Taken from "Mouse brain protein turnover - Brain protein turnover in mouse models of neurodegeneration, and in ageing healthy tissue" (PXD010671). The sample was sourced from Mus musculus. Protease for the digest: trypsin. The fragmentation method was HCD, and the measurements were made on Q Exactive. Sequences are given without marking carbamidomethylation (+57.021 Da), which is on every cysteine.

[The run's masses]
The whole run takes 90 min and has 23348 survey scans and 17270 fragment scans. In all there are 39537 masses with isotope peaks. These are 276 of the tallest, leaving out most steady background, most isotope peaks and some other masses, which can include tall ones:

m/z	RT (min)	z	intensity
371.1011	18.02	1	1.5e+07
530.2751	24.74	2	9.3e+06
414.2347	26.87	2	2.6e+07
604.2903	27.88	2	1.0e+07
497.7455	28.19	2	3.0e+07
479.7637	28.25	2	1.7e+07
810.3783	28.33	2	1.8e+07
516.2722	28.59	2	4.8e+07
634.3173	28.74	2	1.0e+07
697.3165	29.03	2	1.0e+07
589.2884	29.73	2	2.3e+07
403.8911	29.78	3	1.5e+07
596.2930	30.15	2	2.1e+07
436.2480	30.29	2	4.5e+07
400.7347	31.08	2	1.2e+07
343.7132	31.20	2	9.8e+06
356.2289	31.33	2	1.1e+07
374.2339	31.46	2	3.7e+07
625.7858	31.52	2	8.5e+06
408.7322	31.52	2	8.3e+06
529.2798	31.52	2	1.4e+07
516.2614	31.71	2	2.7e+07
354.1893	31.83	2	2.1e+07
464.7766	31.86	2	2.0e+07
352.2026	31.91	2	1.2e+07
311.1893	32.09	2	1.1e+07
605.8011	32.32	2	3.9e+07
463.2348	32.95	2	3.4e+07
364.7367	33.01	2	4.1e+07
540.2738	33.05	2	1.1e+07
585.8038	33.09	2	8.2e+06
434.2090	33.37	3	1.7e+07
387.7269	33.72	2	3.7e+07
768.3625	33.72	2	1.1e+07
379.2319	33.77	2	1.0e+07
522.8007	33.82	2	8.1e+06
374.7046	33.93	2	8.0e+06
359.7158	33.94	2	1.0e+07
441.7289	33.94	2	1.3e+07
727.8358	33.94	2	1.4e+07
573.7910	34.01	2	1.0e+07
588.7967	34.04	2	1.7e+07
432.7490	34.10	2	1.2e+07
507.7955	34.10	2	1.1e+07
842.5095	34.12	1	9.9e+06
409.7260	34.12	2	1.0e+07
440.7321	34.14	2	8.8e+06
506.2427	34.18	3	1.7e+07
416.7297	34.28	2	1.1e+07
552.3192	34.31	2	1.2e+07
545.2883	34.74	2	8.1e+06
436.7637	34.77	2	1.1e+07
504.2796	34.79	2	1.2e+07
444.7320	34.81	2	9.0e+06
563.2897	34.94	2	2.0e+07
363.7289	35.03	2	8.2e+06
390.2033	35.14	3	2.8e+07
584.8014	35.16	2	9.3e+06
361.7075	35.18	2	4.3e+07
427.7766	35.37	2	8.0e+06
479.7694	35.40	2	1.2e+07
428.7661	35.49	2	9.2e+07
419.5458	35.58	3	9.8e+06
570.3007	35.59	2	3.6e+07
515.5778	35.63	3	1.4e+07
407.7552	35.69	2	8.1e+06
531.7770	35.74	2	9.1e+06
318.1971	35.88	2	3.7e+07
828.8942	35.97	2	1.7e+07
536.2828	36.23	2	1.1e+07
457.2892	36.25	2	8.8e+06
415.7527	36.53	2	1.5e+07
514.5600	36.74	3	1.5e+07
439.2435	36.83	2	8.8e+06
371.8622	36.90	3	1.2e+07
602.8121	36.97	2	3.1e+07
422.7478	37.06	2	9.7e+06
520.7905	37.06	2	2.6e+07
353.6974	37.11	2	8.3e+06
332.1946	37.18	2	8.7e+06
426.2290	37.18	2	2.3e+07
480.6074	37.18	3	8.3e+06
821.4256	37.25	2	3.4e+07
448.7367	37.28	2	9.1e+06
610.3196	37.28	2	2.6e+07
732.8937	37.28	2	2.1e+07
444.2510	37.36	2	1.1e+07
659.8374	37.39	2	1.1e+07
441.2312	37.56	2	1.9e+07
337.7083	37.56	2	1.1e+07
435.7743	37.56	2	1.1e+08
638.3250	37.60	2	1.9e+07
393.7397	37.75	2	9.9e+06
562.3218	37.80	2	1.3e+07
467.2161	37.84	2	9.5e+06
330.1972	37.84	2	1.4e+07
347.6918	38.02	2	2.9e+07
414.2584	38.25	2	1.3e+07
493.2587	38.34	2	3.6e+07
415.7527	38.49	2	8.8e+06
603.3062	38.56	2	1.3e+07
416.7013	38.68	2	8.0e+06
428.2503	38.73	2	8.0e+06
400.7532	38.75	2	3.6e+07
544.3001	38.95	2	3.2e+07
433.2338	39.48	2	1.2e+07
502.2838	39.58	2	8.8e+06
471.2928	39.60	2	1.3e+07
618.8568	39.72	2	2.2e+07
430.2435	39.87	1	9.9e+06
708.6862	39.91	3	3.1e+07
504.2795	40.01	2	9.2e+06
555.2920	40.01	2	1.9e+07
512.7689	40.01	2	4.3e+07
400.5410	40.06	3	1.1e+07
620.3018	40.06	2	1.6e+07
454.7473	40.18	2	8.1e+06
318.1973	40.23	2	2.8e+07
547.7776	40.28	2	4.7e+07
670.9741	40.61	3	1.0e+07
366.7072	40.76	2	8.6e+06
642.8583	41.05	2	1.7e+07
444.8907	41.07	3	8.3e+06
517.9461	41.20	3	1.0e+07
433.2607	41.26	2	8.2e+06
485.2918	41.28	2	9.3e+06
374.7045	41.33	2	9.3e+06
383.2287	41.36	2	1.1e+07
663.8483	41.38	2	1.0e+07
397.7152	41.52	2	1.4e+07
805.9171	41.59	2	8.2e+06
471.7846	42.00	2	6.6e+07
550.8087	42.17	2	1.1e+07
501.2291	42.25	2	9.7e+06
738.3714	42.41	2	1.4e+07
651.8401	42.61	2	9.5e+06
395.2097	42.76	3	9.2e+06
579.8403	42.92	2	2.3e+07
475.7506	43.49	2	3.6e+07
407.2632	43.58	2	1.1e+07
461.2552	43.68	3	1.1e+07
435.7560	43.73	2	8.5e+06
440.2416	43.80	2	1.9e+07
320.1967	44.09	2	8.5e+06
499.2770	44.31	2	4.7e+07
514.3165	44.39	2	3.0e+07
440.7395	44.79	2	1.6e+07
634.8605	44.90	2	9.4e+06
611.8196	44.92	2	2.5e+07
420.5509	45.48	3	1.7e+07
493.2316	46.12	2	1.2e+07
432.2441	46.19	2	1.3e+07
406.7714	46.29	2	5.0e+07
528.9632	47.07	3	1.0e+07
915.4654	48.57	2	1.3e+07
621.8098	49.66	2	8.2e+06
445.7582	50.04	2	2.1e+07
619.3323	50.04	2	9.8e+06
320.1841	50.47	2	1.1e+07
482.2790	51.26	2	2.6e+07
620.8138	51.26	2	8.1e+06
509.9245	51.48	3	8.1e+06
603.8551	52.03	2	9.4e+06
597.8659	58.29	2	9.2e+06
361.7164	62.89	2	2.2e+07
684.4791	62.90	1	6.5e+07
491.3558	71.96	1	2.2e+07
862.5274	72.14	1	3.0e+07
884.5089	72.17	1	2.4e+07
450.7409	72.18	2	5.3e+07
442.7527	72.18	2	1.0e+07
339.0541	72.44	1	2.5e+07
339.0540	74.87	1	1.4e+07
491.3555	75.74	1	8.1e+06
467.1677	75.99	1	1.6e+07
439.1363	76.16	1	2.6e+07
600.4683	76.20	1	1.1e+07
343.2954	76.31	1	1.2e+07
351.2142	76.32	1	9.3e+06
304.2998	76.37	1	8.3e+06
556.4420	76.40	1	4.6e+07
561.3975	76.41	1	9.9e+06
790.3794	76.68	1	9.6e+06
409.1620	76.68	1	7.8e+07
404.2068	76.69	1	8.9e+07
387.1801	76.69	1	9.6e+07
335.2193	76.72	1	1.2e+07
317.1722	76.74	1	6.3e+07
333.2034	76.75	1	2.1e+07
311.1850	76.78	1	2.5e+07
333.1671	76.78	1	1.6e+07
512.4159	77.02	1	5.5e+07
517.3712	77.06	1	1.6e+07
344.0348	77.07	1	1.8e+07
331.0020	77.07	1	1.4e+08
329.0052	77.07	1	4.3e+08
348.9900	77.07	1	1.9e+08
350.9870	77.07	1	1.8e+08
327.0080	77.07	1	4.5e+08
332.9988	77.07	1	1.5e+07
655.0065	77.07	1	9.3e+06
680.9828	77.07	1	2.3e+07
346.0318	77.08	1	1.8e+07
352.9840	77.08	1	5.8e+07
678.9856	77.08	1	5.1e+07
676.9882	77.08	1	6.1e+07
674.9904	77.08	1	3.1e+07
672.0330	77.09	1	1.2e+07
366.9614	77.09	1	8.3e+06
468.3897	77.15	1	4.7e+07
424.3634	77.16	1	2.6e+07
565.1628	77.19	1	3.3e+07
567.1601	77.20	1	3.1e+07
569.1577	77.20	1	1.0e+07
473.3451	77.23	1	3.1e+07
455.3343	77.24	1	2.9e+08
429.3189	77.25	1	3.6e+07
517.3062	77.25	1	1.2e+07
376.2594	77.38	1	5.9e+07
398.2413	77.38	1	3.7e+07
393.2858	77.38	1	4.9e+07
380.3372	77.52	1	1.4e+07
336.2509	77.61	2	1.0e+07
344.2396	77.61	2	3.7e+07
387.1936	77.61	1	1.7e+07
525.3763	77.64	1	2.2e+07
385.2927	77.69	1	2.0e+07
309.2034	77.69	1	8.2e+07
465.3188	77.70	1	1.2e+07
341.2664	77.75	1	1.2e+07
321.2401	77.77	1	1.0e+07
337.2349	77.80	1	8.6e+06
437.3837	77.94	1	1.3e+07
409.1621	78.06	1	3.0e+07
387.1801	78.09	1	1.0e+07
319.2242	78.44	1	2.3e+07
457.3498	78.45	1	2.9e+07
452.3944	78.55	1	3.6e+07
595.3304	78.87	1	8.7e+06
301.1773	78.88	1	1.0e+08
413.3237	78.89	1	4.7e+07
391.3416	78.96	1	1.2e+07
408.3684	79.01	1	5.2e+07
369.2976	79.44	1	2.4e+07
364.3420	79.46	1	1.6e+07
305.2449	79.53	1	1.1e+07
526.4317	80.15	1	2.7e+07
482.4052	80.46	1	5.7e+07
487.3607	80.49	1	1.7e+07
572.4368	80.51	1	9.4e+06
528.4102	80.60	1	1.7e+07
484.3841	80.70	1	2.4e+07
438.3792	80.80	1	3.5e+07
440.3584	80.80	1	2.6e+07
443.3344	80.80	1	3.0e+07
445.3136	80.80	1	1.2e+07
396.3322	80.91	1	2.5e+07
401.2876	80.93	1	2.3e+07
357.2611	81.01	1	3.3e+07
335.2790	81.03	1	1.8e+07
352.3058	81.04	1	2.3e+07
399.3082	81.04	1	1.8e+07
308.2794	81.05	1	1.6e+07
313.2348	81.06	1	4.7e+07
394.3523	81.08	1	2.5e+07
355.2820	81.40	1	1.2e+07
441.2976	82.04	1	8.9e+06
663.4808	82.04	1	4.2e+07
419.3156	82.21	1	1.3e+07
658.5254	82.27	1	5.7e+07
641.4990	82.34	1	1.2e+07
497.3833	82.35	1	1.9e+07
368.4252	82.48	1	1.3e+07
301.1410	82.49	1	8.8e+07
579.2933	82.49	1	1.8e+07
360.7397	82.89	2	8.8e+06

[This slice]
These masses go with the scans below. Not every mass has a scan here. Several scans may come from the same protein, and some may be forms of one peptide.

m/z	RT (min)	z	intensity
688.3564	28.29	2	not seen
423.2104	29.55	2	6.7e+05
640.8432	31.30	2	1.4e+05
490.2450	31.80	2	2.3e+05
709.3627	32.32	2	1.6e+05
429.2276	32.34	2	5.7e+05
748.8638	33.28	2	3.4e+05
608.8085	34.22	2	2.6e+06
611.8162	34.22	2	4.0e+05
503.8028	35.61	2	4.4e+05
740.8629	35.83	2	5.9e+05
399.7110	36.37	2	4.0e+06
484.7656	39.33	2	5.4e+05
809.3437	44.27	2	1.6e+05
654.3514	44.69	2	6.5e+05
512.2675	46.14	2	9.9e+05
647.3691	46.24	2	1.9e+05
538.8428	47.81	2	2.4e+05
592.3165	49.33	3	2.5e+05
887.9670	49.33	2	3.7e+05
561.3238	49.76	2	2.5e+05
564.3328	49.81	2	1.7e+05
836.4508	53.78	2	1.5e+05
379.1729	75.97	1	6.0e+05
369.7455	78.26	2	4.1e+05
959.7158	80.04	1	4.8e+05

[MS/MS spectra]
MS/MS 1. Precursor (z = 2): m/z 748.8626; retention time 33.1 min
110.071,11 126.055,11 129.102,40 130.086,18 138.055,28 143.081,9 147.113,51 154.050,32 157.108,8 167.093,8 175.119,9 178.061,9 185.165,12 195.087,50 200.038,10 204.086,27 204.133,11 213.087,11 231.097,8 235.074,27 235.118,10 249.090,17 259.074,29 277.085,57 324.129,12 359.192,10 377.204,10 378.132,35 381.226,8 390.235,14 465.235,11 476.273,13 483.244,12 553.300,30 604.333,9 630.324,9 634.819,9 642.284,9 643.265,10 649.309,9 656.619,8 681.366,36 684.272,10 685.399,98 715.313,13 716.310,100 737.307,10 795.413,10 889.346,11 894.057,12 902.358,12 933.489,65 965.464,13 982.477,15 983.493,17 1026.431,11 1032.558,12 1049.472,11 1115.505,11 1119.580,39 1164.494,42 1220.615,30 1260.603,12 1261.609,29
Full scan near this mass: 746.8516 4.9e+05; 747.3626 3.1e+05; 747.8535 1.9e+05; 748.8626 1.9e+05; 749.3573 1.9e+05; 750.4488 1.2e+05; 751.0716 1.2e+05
Best hit: M[+15.9949]ETSVSEIQVETK (prob. 99%)
Annotation: y1 at 147.11, y3 at 377.20, y4 at 476.27, y5 at 604.33, y8 at 933.49, y9 at 1032.56, y10 at 1119.58, b2 at 277.09, b3 at 378.13, y1-H2O at 129.10, y1-NH3 at 130.09, y3-H2O at 359.19, b2-CH4SO at 213.09, b2-H2O at 259.07, b7-CH4SO at 716.31, a2 at 249.09

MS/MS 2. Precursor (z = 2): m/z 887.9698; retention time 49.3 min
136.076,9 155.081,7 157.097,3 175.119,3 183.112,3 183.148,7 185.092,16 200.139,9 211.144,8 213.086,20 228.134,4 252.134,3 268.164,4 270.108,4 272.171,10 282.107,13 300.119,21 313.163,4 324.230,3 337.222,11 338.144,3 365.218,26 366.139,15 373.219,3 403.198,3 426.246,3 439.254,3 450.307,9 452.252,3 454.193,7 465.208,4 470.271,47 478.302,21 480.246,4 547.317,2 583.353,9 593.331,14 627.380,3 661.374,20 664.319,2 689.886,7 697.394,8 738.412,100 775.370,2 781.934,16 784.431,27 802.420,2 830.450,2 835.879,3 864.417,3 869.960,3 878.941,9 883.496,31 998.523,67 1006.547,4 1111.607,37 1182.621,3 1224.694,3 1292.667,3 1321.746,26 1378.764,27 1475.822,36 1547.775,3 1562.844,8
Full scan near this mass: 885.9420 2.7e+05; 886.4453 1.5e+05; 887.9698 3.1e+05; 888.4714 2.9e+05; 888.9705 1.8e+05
Best hit: DPSPGPLIDVSNIPTPR (prob. 99%)
Annotation: y1 at 175.12, y2 at 272.17, y3 at 373.22, y4 at 470.27, y5 at 583.35, y6 at 697.39, y7 at 784.43, y8 at 883.50, y9 at 998.52, y10 at 1111.61, y11 at 1224.69, y12 at 1321.75, y12++ at 661.37, y13 at 1378.76, y13++ at 689.89, y14 at 1475.82, y14++ at 738.41, y15 at 1562.84, y15++ at 781.93, y16++ at 830.45, b2 at 213.09, b3 at 300.12, b5 at 454.19, b7 at 664.32, b3-H2O at 282.11, a2 at 185.09, internal PG at 155.08, internal PL-CO at 183.15, internal NI-CO at 200.14, internal PL at 211.14, internal NI at 228.13, internal PGP at 252.13, internal GPL at 268.16, internal PLI at 324.23, internal PGPL at 365.22, internal PLID at 439.25, internal PGPLI at 478.30, internal PGPLID at 593.33

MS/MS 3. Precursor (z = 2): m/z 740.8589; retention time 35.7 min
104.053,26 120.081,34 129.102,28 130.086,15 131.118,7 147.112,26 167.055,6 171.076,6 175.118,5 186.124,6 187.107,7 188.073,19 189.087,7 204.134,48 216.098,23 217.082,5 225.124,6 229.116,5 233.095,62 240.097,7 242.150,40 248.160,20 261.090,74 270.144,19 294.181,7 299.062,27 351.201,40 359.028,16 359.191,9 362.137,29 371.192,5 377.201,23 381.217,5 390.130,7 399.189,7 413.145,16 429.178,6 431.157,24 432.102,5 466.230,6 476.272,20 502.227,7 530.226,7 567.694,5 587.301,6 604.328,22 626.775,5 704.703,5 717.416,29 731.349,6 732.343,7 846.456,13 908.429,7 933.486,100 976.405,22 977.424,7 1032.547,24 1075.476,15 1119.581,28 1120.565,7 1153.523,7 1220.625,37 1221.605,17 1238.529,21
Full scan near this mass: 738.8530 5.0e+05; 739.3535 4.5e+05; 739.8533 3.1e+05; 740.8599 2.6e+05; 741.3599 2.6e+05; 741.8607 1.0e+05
Against scan 1, the neutral mass is about 16.01 Da lighter. Recurring here: scan 1's y1, y3, y4, y5, y8, y9 and y10.
Best hit: METSVSEIQVETK (prob. 99%)
Annotation: y1 at 147.11, y2 at 248.16, y3 at 377.20, y4 at 476.27, y5 at 604.33, y6 at 717.42, y7 at 846.46, y8 at 933.49, y9 at 1032.55, y10 at 1119.58, y11 at 1220.63, b2 at 261.09, b3 at 362.14, y1-H2O at 129.10, y1-NH3 at 130.09, y3-H2O at 359.19, y5-NH3 at 587.30, b4-H2O at 431.16, b5-H2O at 530.23, a2 at 233.10, parent-NH3++ at 732.34, internal TS-H2O at 171.08, internal SV at 187.11, internal TS at 189.09, internal SE at 217.08, internal VE at 229.12, internal IQ at 242.15, internal EIQ at 371.19, imm M at 104.05

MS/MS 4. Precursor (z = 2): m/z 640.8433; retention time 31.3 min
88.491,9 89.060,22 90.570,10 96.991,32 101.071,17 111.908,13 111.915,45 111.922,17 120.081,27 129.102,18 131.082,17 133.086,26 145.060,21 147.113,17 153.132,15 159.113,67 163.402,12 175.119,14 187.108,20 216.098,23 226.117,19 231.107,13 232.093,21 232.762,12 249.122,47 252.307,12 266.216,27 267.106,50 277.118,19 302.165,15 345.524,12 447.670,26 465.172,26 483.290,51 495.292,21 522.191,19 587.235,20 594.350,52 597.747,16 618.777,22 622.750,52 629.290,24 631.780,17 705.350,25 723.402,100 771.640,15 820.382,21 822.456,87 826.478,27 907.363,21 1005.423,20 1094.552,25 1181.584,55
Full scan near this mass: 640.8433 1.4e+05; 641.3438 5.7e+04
Best hit: VSGSQVEVNDIK[+6.0201] (prob. 99%)
Annotation: y1 at 153.13, y2 at 266.22, y4 at 495.29, y5 at 594.35, y6 at 723.40, y7 at 822.46, b2 at 187.11, b3-H2O at 226.12, a2 at 159.11, internal SGS at 232.09, imm Q at 101.07

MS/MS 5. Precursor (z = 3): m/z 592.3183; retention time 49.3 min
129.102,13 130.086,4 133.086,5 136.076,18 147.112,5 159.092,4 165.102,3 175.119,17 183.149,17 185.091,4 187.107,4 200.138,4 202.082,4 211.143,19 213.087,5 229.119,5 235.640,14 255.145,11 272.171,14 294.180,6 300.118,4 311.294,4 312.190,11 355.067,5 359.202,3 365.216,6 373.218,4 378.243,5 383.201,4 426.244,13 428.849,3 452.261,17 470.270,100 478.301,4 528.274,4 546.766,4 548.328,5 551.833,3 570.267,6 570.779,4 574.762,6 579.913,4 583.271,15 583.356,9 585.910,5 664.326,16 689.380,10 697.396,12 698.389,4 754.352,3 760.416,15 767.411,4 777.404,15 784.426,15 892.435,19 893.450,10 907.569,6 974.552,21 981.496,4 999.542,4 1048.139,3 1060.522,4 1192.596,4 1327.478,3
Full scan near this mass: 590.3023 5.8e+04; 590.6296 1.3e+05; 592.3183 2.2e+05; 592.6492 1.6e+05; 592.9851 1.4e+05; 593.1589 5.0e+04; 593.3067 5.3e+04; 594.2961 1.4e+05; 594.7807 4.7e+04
The same neutral mass as scan 2, at another charge and at about the same time. Recurring here: that scan's b7, y1, y2, y3, y4, y5, y6 and y7.
Best hit: DPSPGPLIDVSNIPTPR (prob. 99%)
Annotation: y1 at 175.12, y2 at 272.17, y3 at 373.22, y4 at 470.27, y4++ at 235.64, y5 at 583.36, y6 at 697.40, y7 at 784.43, b2 at 213.09, b3 at 300.12, b7 at 664.33, b8 at 777.40, b9 at 892.44, b12 at 1192.60, y2-NH3 at 255.15, y4-H2O at 452.26, y7-NH3 at 767.41, y9-NH3 at 981.50, b11-H2O at 1060.52, a2 at 185.09, internal PL-CO at 183.15, internal VS at 187.11, internal SN at 202.08, internal PL at 211.14, internal ID at 229.12, internal IPT-H2O at 294.18, internal IPT at 312.19, internal PGPL at 365.22, internal PGPLI at 478.30

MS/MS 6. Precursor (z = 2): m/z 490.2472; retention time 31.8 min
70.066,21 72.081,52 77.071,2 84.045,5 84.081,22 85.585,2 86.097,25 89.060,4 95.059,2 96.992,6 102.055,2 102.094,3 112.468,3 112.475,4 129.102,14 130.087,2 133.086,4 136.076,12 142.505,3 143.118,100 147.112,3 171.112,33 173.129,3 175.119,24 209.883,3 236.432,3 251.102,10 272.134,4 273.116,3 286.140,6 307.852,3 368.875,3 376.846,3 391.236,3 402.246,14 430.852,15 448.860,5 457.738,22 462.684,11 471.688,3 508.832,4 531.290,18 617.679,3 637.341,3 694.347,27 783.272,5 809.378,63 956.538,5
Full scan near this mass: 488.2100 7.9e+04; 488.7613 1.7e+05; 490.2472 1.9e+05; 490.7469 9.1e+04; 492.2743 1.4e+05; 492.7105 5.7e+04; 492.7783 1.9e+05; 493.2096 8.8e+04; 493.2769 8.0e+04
Best hit: AVDYELNR (prob. 99%)
Annotation: y1 at 175.12, y3 at 402.25, y4 at 531.29, y5 at 694.35, y6 at 809.38, b2 at 171.11, b3 at 286.14, y2-NH3 at 272.13, a2 at 143.12, imm V at 72.08, imm E-H2O at 84.05, imm L/I at 86.10, imm E at 102.06, imm Y at 136.08

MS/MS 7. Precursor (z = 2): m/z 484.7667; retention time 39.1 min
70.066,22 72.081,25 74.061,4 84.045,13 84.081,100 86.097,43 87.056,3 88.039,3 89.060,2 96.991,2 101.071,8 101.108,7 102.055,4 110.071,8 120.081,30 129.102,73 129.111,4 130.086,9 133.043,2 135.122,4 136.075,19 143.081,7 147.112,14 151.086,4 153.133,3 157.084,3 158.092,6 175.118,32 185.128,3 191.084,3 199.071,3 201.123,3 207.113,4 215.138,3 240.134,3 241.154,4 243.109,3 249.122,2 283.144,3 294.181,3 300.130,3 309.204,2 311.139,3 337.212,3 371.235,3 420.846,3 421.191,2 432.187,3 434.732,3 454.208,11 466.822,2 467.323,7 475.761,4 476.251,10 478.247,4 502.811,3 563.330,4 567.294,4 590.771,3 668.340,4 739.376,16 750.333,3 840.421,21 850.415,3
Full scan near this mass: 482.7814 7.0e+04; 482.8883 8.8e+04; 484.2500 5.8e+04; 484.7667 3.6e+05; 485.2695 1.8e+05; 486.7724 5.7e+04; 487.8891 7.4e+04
Best hit: KTATLCFK (prob. 99%)
Annotation: y1 at 147.11, y2 at 294.18, y3 at 454.21, y4 at 567.29, y5 at 668.34, y6 at 739.38, y7 at 840.42, y1-H2O at 129.10, y1-NH3 at 130.09, a1 at 101.11, parent-H2O++ at 475.76, parent-NH3++ at 476.25, internal LCF at 421.19, imm T at 74.06, imm K-NH3 at 84.08, imm L/I at 86.10, imm F at 120.08, imm C(cam) at 133.04

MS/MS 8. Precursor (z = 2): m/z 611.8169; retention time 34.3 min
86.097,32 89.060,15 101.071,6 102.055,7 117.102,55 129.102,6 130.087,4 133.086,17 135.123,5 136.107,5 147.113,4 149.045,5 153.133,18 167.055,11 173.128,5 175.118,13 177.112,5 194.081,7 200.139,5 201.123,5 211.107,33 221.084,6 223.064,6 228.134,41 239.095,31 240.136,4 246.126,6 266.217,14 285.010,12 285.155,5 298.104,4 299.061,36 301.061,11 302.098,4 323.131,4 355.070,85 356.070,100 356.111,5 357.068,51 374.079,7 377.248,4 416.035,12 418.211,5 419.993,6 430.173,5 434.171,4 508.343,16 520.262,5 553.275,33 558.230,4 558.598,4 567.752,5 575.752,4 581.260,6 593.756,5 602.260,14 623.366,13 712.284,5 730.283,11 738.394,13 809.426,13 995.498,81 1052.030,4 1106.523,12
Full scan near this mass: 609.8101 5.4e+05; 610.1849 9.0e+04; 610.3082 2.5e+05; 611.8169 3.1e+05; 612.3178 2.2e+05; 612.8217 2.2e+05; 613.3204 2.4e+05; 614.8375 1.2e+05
Best hit: VQGEADDLEIK[+6.0201] (prob. 99%)
Annotation: y1 at 153.13, y2 at 266.22, y4 at 508.34, y5 at 623.37, y6 at 738.39, y7 at 809.43, y9 at 995.50, b2 at 228.13, b3 at 285.16, y1-H2O at 135.12, y1-NH3 at 136.11, y3-H2O at 377.25, y10-NH3 at 1106.52, y10-H2O++ at 553.28, b2-NH3 at 211.11, a2 at 200.14, internal ADD at 302.10, imm L/I at 86.10, imm Q at 101.07, imm E at 102.06

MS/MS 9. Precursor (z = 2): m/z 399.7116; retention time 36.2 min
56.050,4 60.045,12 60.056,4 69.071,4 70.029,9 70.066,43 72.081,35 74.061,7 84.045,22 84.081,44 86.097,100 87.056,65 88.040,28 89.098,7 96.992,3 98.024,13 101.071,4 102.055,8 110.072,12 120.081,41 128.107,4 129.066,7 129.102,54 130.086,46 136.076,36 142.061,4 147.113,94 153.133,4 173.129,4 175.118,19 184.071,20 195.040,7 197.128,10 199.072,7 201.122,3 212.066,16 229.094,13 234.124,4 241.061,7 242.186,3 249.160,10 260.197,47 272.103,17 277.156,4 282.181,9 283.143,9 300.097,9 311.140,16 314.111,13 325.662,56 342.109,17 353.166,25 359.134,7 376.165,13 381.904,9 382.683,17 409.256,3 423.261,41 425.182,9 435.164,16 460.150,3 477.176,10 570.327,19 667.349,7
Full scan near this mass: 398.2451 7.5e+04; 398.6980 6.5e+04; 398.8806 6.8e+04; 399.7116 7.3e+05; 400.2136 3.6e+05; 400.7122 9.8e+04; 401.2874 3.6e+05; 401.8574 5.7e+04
Best hit: not identified

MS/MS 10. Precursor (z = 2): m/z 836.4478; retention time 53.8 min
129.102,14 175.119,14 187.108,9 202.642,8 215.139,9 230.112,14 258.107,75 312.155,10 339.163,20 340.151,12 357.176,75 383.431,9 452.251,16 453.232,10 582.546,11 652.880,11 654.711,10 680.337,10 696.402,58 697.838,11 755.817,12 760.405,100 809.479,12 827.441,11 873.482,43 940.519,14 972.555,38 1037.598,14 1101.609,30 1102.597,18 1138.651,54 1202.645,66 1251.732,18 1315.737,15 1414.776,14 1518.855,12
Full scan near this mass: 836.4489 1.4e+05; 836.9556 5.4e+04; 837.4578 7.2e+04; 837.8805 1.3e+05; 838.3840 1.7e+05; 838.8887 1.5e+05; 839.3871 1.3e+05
Best hit: QEVLTEVIPM[+15.9949]LEVR (prob. 99%)
Annotation: y1 at 175.12, y6 at 760.41, y7 at 873.48, y8 at 972.56, y9 at 1101.61, y10 at 1202.65, y11 at 1315.74, y12 at 1414.78, b2 at 258.11, b3 at 357.18, y6-CH4SO at 696.40, y9-CH4SO at 1037.60, y10-CH4SO at 1138.65, y11-CH4SO at 1251.73, b3-H2O at 339.16, b3-NH3 at 340.15, b4-H2O at 452.25, b4-NH3 at 453.23, a2 at 230.11, parent-H2O++ at 827.44, internal LT at 215.14

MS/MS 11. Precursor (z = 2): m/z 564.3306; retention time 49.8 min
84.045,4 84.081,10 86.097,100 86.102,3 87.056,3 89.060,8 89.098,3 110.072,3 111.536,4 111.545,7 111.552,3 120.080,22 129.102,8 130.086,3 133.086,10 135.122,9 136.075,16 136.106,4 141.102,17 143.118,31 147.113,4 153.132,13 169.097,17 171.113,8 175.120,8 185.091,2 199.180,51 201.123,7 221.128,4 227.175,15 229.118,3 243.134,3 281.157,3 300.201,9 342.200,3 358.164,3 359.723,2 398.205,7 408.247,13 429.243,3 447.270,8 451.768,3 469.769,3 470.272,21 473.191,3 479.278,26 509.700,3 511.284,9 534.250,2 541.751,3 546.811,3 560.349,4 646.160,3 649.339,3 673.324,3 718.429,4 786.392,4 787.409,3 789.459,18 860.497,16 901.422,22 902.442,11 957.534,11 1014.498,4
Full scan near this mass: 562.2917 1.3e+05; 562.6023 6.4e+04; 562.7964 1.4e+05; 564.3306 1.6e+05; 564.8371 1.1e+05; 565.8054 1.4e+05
Best hit: AVPATQIFFK[+6.0201] (prob. 99%)
Annotation: y1 at 153.13, y2 at 300.20, y3 at 447.27, y4 at 560.35, y6 at 789.46, y7 at 860.50, y8++ at 479.28, b2 at 171.11, y1-H2O at 135.12, y1-NH3 at 136.11, y8-H2O++ at 470.27, a2 at 143.12, internal PA-CO at 141.10, internal PA at 169.10, internal PATQ at 398.21, internal PATQI at 511.28, imm Q-NH3 at 84.05, imm L/I at 86.10, imm F at 120.08

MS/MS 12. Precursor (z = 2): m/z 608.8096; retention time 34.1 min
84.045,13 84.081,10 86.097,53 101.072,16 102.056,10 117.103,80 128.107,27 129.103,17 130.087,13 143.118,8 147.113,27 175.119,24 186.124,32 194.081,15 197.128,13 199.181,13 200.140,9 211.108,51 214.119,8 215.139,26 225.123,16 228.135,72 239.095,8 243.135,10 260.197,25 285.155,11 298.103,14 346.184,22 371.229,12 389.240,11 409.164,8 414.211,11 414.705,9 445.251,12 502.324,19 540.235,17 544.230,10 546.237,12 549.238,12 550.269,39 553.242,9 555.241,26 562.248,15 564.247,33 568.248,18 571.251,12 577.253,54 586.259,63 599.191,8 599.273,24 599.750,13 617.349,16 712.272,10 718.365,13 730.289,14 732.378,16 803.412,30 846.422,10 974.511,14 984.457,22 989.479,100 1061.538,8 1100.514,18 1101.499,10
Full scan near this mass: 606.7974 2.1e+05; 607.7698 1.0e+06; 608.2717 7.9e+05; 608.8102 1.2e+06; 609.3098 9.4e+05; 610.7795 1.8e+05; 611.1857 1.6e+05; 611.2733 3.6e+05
Compared with scan 8, this peptide measures about 6.01 Da lighter. Recurring here: that scan's b2 and b3. Shifted by that mass: that scan's y1 to 147.11, y2 to 260.20, y4 to 502.32, y5 to 617.35, y6 to 732.38.
Best hit: VQGEADDLEIK (prob. 99%)
Annotation: y1 at 147.11, y2 at 260.20, y3 at 389.24, y4 at 502.32, y5 at 617.35, y6 at 732.38, y7 at 803.41, y9 at 989.48, b2 at 228.14, b3 at 285.16, y1-H2O at 129.10, y1-NH3 at 130.09, y3-H2O at 371.23, y10-NH3 at 1100.51, y10-H2O++ at 550.27, b2-NH3 at 211.11, a2 at 200.14, imm E-H2O at 84.05, imm K-NH3 at 84.08, imm L/I at 86.10, imm Q at 101.07, imm E at 102.06

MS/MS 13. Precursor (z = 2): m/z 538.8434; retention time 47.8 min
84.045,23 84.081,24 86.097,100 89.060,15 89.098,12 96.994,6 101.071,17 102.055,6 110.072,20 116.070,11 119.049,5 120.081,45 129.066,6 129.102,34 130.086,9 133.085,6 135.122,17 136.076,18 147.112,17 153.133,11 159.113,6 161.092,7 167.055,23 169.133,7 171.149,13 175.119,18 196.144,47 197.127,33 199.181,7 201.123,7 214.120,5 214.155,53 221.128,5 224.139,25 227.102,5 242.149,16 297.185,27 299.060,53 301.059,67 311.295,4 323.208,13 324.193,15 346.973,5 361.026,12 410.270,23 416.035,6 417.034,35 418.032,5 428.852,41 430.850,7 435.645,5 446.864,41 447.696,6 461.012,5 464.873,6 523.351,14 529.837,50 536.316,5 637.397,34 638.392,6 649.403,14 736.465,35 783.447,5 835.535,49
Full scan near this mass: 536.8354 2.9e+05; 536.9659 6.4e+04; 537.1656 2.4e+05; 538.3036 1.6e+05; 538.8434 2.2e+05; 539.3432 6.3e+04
Best hit: QIVVNLLGSK[+6.0201] (prob. 99%)
Annotation: y1 at 153.13, y3 at 297.19, y4 at 410.27, y5 at 523.35, y6 at 637.40, y7 at 736.47, y8 at 835.54, b2 at 242.15, y1-H2O at 135.12, b2-H2O at 224.14, b3-H2O at 323.21, b3-NH3 at 324.19, b5-H2O at 536.32, b6-H2O at 649.40, a1 at 101.07, a2 at 214.16, parent-H2O++ at 529.84, imm Q-NH3 at 84.05, imm L/I at 86.10

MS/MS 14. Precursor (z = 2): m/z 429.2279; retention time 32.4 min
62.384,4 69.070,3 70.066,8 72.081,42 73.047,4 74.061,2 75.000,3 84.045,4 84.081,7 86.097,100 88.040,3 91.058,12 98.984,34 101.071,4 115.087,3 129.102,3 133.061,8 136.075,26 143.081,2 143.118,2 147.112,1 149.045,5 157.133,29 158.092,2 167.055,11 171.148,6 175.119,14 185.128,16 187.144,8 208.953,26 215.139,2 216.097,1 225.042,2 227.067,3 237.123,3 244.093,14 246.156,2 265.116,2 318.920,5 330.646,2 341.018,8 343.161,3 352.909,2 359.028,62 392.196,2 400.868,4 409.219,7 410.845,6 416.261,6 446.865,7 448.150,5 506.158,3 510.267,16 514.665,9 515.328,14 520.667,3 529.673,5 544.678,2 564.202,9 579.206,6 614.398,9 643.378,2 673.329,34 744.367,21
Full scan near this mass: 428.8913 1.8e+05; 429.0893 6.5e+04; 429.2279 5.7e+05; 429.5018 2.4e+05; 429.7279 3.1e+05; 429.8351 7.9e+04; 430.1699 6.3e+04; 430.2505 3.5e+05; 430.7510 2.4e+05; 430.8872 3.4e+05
Best hit: IAYTYAR (prob. 99%)
Annotation: y1 at 175.12, y2 at 246.16, y3 at 409.22, y4 at 510.27, y5 at 673.33, y6 at 744.37, b2 at 185.13, y1-NH3 at 158.09, y3-NH3 at 392.20, a2 at 157.13, internal YT-CO at 237.12, internal YT at 265.12, imm T at 74.06, imm L/I at 86.10, imm Y at 136.08

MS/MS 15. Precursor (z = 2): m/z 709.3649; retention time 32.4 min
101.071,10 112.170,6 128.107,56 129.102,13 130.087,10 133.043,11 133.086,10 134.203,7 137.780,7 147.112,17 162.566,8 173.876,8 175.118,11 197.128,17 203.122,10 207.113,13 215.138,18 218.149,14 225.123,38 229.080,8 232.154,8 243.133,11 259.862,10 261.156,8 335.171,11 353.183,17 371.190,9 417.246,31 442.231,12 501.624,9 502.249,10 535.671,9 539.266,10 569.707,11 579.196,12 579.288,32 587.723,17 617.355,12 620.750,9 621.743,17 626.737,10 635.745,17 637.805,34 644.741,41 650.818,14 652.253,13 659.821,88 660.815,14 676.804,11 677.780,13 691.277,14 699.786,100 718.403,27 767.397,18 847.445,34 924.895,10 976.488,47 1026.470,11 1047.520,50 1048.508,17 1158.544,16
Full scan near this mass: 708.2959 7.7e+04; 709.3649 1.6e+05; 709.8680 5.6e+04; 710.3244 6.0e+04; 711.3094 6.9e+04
Best hit: [+42.0106]-LSQAEETTVAQAK (prob. 85%); something unlisted (prob. 15%)
Annotation: y1 at 147.11, y2 at 218.15, y4 at 417.25, y6 at 617.36, y7 at 718.40, y8 at 847.45, y9 at 976.49, y10 at 1047.52, b2 at 243.13, b3 at 371.19, b4 at 442.23, y1-H2O at 129.10, y1-NH3 at 130.09, y11-NH3 at 1158.54, y11-H2O++ at 579.29, b2-H2O at 225.12, b3-H2O at 353.18, a1 at 128.11, a2 at 215.14, imm Q at 101.07

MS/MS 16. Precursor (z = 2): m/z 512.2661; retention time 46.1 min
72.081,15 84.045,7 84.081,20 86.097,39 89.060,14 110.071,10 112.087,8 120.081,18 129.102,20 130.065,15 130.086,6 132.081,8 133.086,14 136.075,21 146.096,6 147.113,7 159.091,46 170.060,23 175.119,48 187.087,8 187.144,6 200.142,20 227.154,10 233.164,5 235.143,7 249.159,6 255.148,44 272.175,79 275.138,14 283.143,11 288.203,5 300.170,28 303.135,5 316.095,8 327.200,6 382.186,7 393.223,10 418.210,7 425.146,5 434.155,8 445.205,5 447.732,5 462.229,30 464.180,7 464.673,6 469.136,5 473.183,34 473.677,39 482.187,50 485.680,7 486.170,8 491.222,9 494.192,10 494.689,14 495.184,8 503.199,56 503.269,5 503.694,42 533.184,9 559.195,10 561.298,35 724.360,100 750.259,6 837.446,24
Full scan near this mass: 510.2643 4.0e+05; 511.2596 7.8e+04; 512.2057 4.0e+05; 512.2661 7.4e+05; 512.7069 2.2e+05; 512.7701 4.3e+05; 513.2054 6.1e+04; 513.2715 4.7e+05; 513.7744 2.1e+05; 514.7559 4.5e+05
Best hit: WLYVGTER (prob. 99%)
Annotation: y1 at 175.12, y4 at 462.23, y5 at 561.30, y6 at 724.36, y7 at 837.45, b2 at 300.17, y4-NH3 at 445.21, a2 at 272.18, imm V at 72.08, imm E-H2O at 84.05, imm L/I at 86.10, imm R-NH3 at 112.09, imm Y at 136.08, imm W at 159.09

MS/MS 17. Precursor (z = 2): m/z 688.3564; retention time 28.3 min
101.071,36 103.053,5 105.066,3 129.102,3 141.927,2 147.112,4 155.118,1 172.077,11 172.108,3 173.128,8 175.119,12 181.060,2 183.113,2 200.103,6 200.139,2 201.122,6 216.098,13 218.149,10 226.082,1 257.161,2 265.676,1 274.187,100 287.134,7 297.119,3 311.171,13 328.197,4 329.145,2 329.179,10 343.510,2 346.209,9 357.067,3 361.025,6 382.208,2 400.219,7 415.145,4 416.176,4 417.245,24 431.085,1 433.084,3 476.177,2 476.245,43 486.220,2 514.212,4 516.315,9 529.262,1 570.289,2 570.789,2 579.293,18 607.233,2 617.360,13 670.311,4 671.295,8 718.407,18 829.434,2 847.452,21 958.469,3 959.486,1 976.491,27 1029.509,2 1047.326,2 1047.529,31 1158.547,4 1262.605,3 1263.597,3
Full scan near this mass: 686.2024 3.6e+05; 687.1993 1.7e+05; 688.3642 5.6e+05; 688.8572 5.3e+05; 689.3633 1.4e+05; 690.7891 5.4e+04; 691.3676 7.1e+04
Against scan 15, the neutral mass is about 42.02 Da lighter. The peaks in common include scan 15's y1, y2, y4, y6, y7, y8, y9 and y10. Shifted by that mass: that scan's b2 to 201.12, b3 to 329.18, b4 to 400.22.
Best hit: LSQAEETTVAQAK (prob. 99%)
Annotation: y1 at 147.11, y2 at 218.15, y3 at 346.21, y4 at 417.25, y5 at 516.32, y6 at 617.36, y7 at 718.41, y8 at 847.45, y9 at 976.49, y10 at 1047.53, y12 at 1262.61, b2 at 201.12, b3 at 329.18, b4 at 400.22, b5 at 529.26, b11 at 1158.55, y1-H2O at 129.10, y2-H2O at 200.14, y3-H2O at 328.20, y8-H2O at 829.43, y9-H2O at 958.47, y10-H2O at 1029.51, y11-H2O++ at 579.29, b2-H2O at 183.11, b3-H2O at 311.17, b4-H2O at 382.21, a2 at 173.13, internal QA-CO at 172.11, internal QA at 200.10, internal SQ at 216.10, internal SQA at 287.13, internal QAE at 329.15, internal SQAE at 416.18, imm Q at 101.07

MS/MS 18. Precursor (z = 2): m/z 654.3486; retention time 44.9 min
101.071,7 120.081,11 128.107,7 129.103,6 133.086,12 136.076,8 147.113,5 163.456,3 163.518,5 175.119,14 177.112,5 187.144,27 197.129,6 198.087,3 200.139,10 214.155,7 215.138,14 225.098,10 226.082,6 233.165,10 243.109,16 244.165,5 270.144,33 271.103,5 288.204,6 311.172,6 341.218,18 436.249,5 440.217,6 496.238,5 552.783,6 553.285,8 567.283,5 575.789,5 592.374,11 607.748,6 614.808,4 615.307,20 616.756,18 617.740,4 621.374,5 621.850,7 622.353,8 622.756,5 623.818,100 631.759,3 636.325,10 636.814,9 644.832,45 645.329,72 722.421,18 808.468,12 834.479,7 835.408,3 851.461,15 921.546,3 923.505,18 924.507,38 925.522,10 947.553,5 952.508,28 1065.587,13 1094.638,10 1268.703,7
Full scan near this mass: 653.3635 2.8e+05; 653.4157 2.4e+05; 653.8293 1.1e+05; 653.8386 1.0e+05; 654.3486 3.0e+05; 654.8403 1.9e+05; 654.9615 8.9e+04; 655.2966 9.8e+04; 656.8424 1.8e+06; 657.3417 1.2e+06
Best hit: QNITETSFVLR (prob. 99%)
Annotation: y1 at 175.12, y2 at 288.20, y5 at 621.37, y6 at 722.42, y7 at 851.46, y8 at 952.51, y9 at 1065.59, b2 at 243.11, b2-H2O at 225.10, b2-NH3 at 226.08, b4-NH3 at 440.22, a1 at 101.07, imm F at 120.08

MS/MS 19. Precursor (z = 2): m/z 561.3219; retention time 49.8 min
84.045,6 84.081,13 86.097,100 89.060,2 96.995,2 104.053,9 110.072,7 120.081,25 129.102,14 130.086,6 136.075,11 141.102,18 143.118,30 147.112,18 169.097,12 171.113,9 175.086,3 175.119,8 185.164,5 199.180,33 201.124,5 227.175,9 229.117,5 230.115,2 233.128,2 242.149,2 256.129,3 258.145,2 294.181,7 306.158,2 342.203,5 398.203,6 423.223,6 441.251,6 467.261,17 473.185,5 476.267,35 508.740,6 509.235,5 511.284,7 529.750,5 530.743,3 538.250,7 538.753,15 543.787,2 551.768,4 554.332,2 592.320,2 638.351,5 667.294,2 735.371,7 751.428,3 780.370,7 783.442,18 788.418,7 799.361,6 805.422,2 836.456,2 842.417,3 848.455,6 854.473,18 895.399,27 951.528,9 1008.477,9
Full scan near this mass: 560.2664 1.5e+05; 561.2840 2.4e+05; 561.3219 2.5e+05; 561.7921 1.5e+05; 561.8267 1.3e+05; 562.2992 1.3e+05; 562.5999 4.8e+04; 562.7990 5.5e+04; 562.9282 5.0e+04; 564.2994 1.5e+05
Relative to scan 11, this peptide measures about 6.02 Da lighter. Recurring here: that scan's b2. Shifted by that mass: scan 11's y1 to 147.11, y2 to 294.18, y3 to 441.25, y4 to 554.33, y6 to 783.44.
Best hit: AVPATQIFFK (prob. 99%)
Annotation: y1 at 147.11, y2 at 294.18, y3 at 441.25, y4 at 554.33, y6 at 783.44, y7 at 854.47, y8 at 951.53, y8++ at 476.27, b2 at 171.11, y1-H2O at 129.10, y1-NH3 at 130.09, y7-H2O at 836.46, y8-H2O++ at 467.26, a2 at 143.12, internal PA-CO at 141.10, internal PA at 169.10, internal TQ at 230.12, internal QI at 242.15, internal PATQ at 398.20, internal PATQI at 511.28, imm Q-NH3 at 84.05, imm K-NH3 at 84.08, imm L/I at 86.10, imm F at 120.08
Probable second peptide in the scan: ILDLEDFEK/2 at m/z 561.29, with b2 at 227.18, b3 at 342.20, y3 at 423.22, y4 at 538.25, y5 at 667.29, y7 at 895.40

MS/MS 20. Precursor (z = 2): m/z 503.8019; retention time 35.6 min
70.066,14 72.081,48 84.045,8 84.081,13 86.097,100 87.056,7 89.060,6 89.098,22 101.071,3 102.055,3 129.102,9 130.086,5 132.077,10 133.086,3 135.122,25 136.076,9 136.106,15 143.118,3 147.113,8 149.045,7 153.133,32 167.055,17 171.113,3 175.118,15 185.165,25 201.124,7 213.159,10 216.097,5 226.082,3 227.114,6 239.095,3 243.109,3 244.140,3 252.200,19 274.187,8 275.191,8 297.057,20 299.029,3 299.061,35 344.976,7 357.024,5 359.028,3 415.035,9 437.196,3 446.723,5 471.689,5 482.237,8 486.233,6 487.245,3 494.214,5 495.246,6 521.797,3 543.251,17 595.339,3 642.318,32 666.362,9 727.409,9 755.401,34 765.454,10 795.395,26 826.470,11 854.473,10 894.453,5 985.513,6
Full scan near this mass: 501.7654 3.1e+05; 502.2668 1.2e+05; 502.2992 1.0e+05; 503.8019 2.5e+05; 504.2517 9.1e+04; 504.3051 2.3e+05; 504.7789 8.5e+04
Best hit: GAAQGTGVLVK[+6.0201] (prob. 90%)
Annotation: y1 at 153.13, y2 at 252.20, b6 at 486.23, b7 at 543.25, b8 at 642.32, b9 at 755.40, b10 at 854.47, y1-H2O at 135.12, y1-NH3 at 136.11, a2 at 101.07, a9 at 727.41, a10 at 826.47, internal VL-CO at 185.17, internal VL at 213.16, internal GTG at 216.10, imm V at 72.08, imm Q-NH3 at 84.05, imm L/I at 86.10

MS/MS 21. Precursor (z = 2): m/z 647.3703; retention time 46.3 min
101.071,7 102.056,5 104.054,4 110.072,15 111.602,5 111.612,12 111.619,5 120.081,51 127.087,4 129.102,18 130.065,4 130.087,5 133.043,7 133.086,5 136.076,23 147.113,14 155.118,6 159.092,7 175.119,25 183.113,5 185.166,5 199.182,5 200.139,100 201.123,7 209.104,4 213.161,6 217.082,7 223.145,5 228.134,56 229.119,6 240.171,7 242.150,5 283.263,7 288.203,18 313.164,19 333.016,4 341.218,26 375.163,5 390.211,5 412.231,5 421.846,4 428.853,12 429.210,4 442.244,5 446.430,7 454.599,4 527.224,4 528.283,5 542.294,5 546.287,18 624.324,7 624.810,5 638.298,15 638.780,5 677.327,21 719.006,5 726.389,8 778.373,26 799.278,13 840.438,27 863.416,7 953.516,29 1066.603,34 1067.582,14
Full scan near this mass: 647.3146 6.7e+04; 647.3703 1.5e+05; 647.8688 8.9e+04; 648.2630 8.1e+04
Best hit: NILINSNLVCK[+6.0201] (prob. 99%)
Annotation: y2 at 313.16, y3 at 412.23, y6 at 726.39, y7 at 840.44, y8 at 953.52, y9 at 1066.60, b2 at 228.13, b3 at 341.22, a2 at 200.14, internal INSN at 429.21, imm C(cam) at 133.04

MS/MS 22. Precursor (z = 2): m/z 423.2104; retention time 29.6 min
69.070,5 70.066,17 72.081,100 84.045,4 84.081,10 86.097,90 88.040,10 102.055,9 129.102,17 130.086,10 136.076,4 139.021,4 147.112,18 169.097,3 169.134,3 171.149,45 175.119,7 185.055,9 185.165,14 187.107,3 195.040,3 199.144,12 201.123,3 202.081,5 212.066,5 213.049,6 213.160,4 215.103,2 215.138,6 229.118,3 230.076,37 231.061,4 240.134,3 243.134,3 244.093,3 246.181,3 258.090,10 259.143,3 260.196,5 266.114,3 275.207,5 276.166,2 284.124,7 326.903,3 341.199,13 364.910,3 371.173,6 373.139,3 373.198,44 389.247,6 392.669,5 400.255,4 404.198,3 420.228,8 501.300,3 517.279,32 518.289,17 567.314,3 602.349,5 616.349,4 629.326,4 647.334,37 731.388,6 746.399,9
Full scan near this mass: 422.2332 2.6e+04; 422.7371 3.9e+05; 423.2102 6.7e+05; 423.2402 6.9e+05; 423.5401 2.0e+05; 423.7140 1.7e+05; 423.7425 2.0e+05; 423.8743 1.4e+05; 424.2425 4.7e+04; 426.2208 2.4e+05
Best hit: DNVPCLK (prob. 98%)
Annotation: y1 at 147.11, y2 at 260.20, y3 at 420.23, y4 at 517.28, y4++ at 259.14, y5 at 616.35, b2 at 230.08, y1-H2O at 129.10, y1-NH3 at 130.09, b2-H2O at 212.07, b2-NH3 at 213.05, a1 at 88.04, a2 at 202.08, internal PC at 258.09, internal PCL at 371.17, imm P at 70.07, imm V at 72.08, imm K-NH3 at 84.08, imm L/I at 86.10

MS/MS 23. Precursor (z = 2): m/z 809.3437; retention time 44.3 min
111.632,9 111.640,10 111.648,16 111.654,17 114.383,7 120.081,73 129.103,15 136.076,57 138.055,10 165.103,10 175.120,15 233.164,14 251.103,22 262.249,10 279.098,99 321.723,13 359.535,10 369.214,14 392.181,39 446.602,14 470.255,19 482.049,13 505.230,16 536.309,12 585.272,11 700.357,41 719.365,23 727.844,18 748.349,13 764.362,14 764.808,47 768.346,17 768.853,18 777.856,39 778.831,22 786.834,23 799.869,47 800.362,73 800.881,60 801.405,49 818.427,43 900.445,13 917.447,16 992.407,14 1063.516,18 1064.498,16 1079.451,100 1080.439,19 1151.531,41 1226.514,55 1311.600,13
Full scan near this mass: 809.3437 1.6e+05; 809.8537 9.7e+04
Best hit: YDLFSEDYDTSEK[+6.0201] (prob. 99%)
Annotation: y3 at 369.21, y4 at 470.26, y5 at 585.27, y6 at 748.35, y8 at 992.41, y9 at 1079.45, y10 at 1226.51, b2 at 279.10, b3 at 392.18, a2 at 251.10, imm F at 120.08, imm Y at 136.08

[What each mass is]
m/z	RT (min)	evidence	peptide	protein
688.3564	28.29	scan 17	LSQAEETTVAQAK	Akap5
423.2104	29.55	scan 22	DNVPCLK	Stxbp5
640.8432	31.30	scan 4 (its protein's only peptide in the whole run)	VSGSQVEVNDIK[+6.0201]	Srgap1 (or a close relative) (rests on one peptide)
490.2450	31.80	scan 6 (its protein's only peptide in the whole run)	AVDYELNR	Cdh4 (rests on one peptide)
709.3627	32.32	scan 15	[+42.0106]-LSQAEETTVAQAK	Akap5
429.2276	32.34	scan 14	IAYTYAR	Lonp1
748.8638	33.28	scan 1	M[+15.9949]ETSVSEIQVETK	Akap5
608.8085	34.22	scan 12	VQGEADDLEIK	Akap5
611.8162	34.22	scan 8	VQGEADDLEIK[+6.0201]	Akap5
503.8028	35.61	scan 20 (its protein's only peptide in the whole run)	GAAQGTGVLVK[+6.0201]	Recql4 (rests on one peptide)
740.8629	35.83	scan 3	METSVSEIQVETK	Akap5
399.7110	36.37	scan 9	unlabelled	-
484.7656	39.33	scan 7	KTATLCFK	Akap5
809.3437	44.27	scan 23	YDLFSEDYDTSEK[+6.0201]	Synj1
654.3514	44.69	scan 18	QNITETSFVLR	Stxbp5
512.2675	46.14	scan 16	WLYVGTER	Stxbp5 (or a close relative)
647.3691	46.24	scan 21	NILINSNLVCK[+6.0201]	Epha3 (or a close relative)
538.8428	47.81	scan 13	QIVVNLLGSK[+6.0201]	Synj1
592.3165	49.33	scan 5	DPSPGPLIDVSNIPTPR	Exoc4
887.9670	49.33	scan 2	DPSPGPLIDVSNIPTPR	Exoc4
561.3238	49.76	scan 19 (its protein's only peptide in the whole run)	AVPATQIFFK	Unc5a (rests on one peptide)
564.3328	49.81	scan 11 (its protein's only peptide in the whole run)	AVPATQIFFK[+6.0201]	Unc5a (rests on one peptide)
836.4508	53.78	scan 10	QEVLTEVIPM[+15.9949]LEVR	Stxbp5
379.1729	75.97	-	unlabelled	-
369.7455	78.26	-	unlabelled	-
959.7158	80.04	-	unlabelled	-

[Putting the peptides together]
- Scans 1, 3, 7, 8, 12, 15 and 17: 4 peptides of A-kinase anchor protein 5 (Akap5, D3YVF0). These scans cover residues 1-13, 31-38, 147-157 and 348-360 of its 745 residues.
- Scans 10, 16, 18 and 22: 4 peptides of Syntaxin-binding protein 5 (Stxbp5, Q8K400). These scans cover residues 157-164, 534-547, 596-602 and 938-948 of its 1152 residues. 1 of the peptides could also come from a close relative.
- Scans 13 and 23: 2 peptides of Synaptojanin-1 (Synj1, Q8CHC4). These scans cover residues 296-305 and 786-798 of its 1574 residues.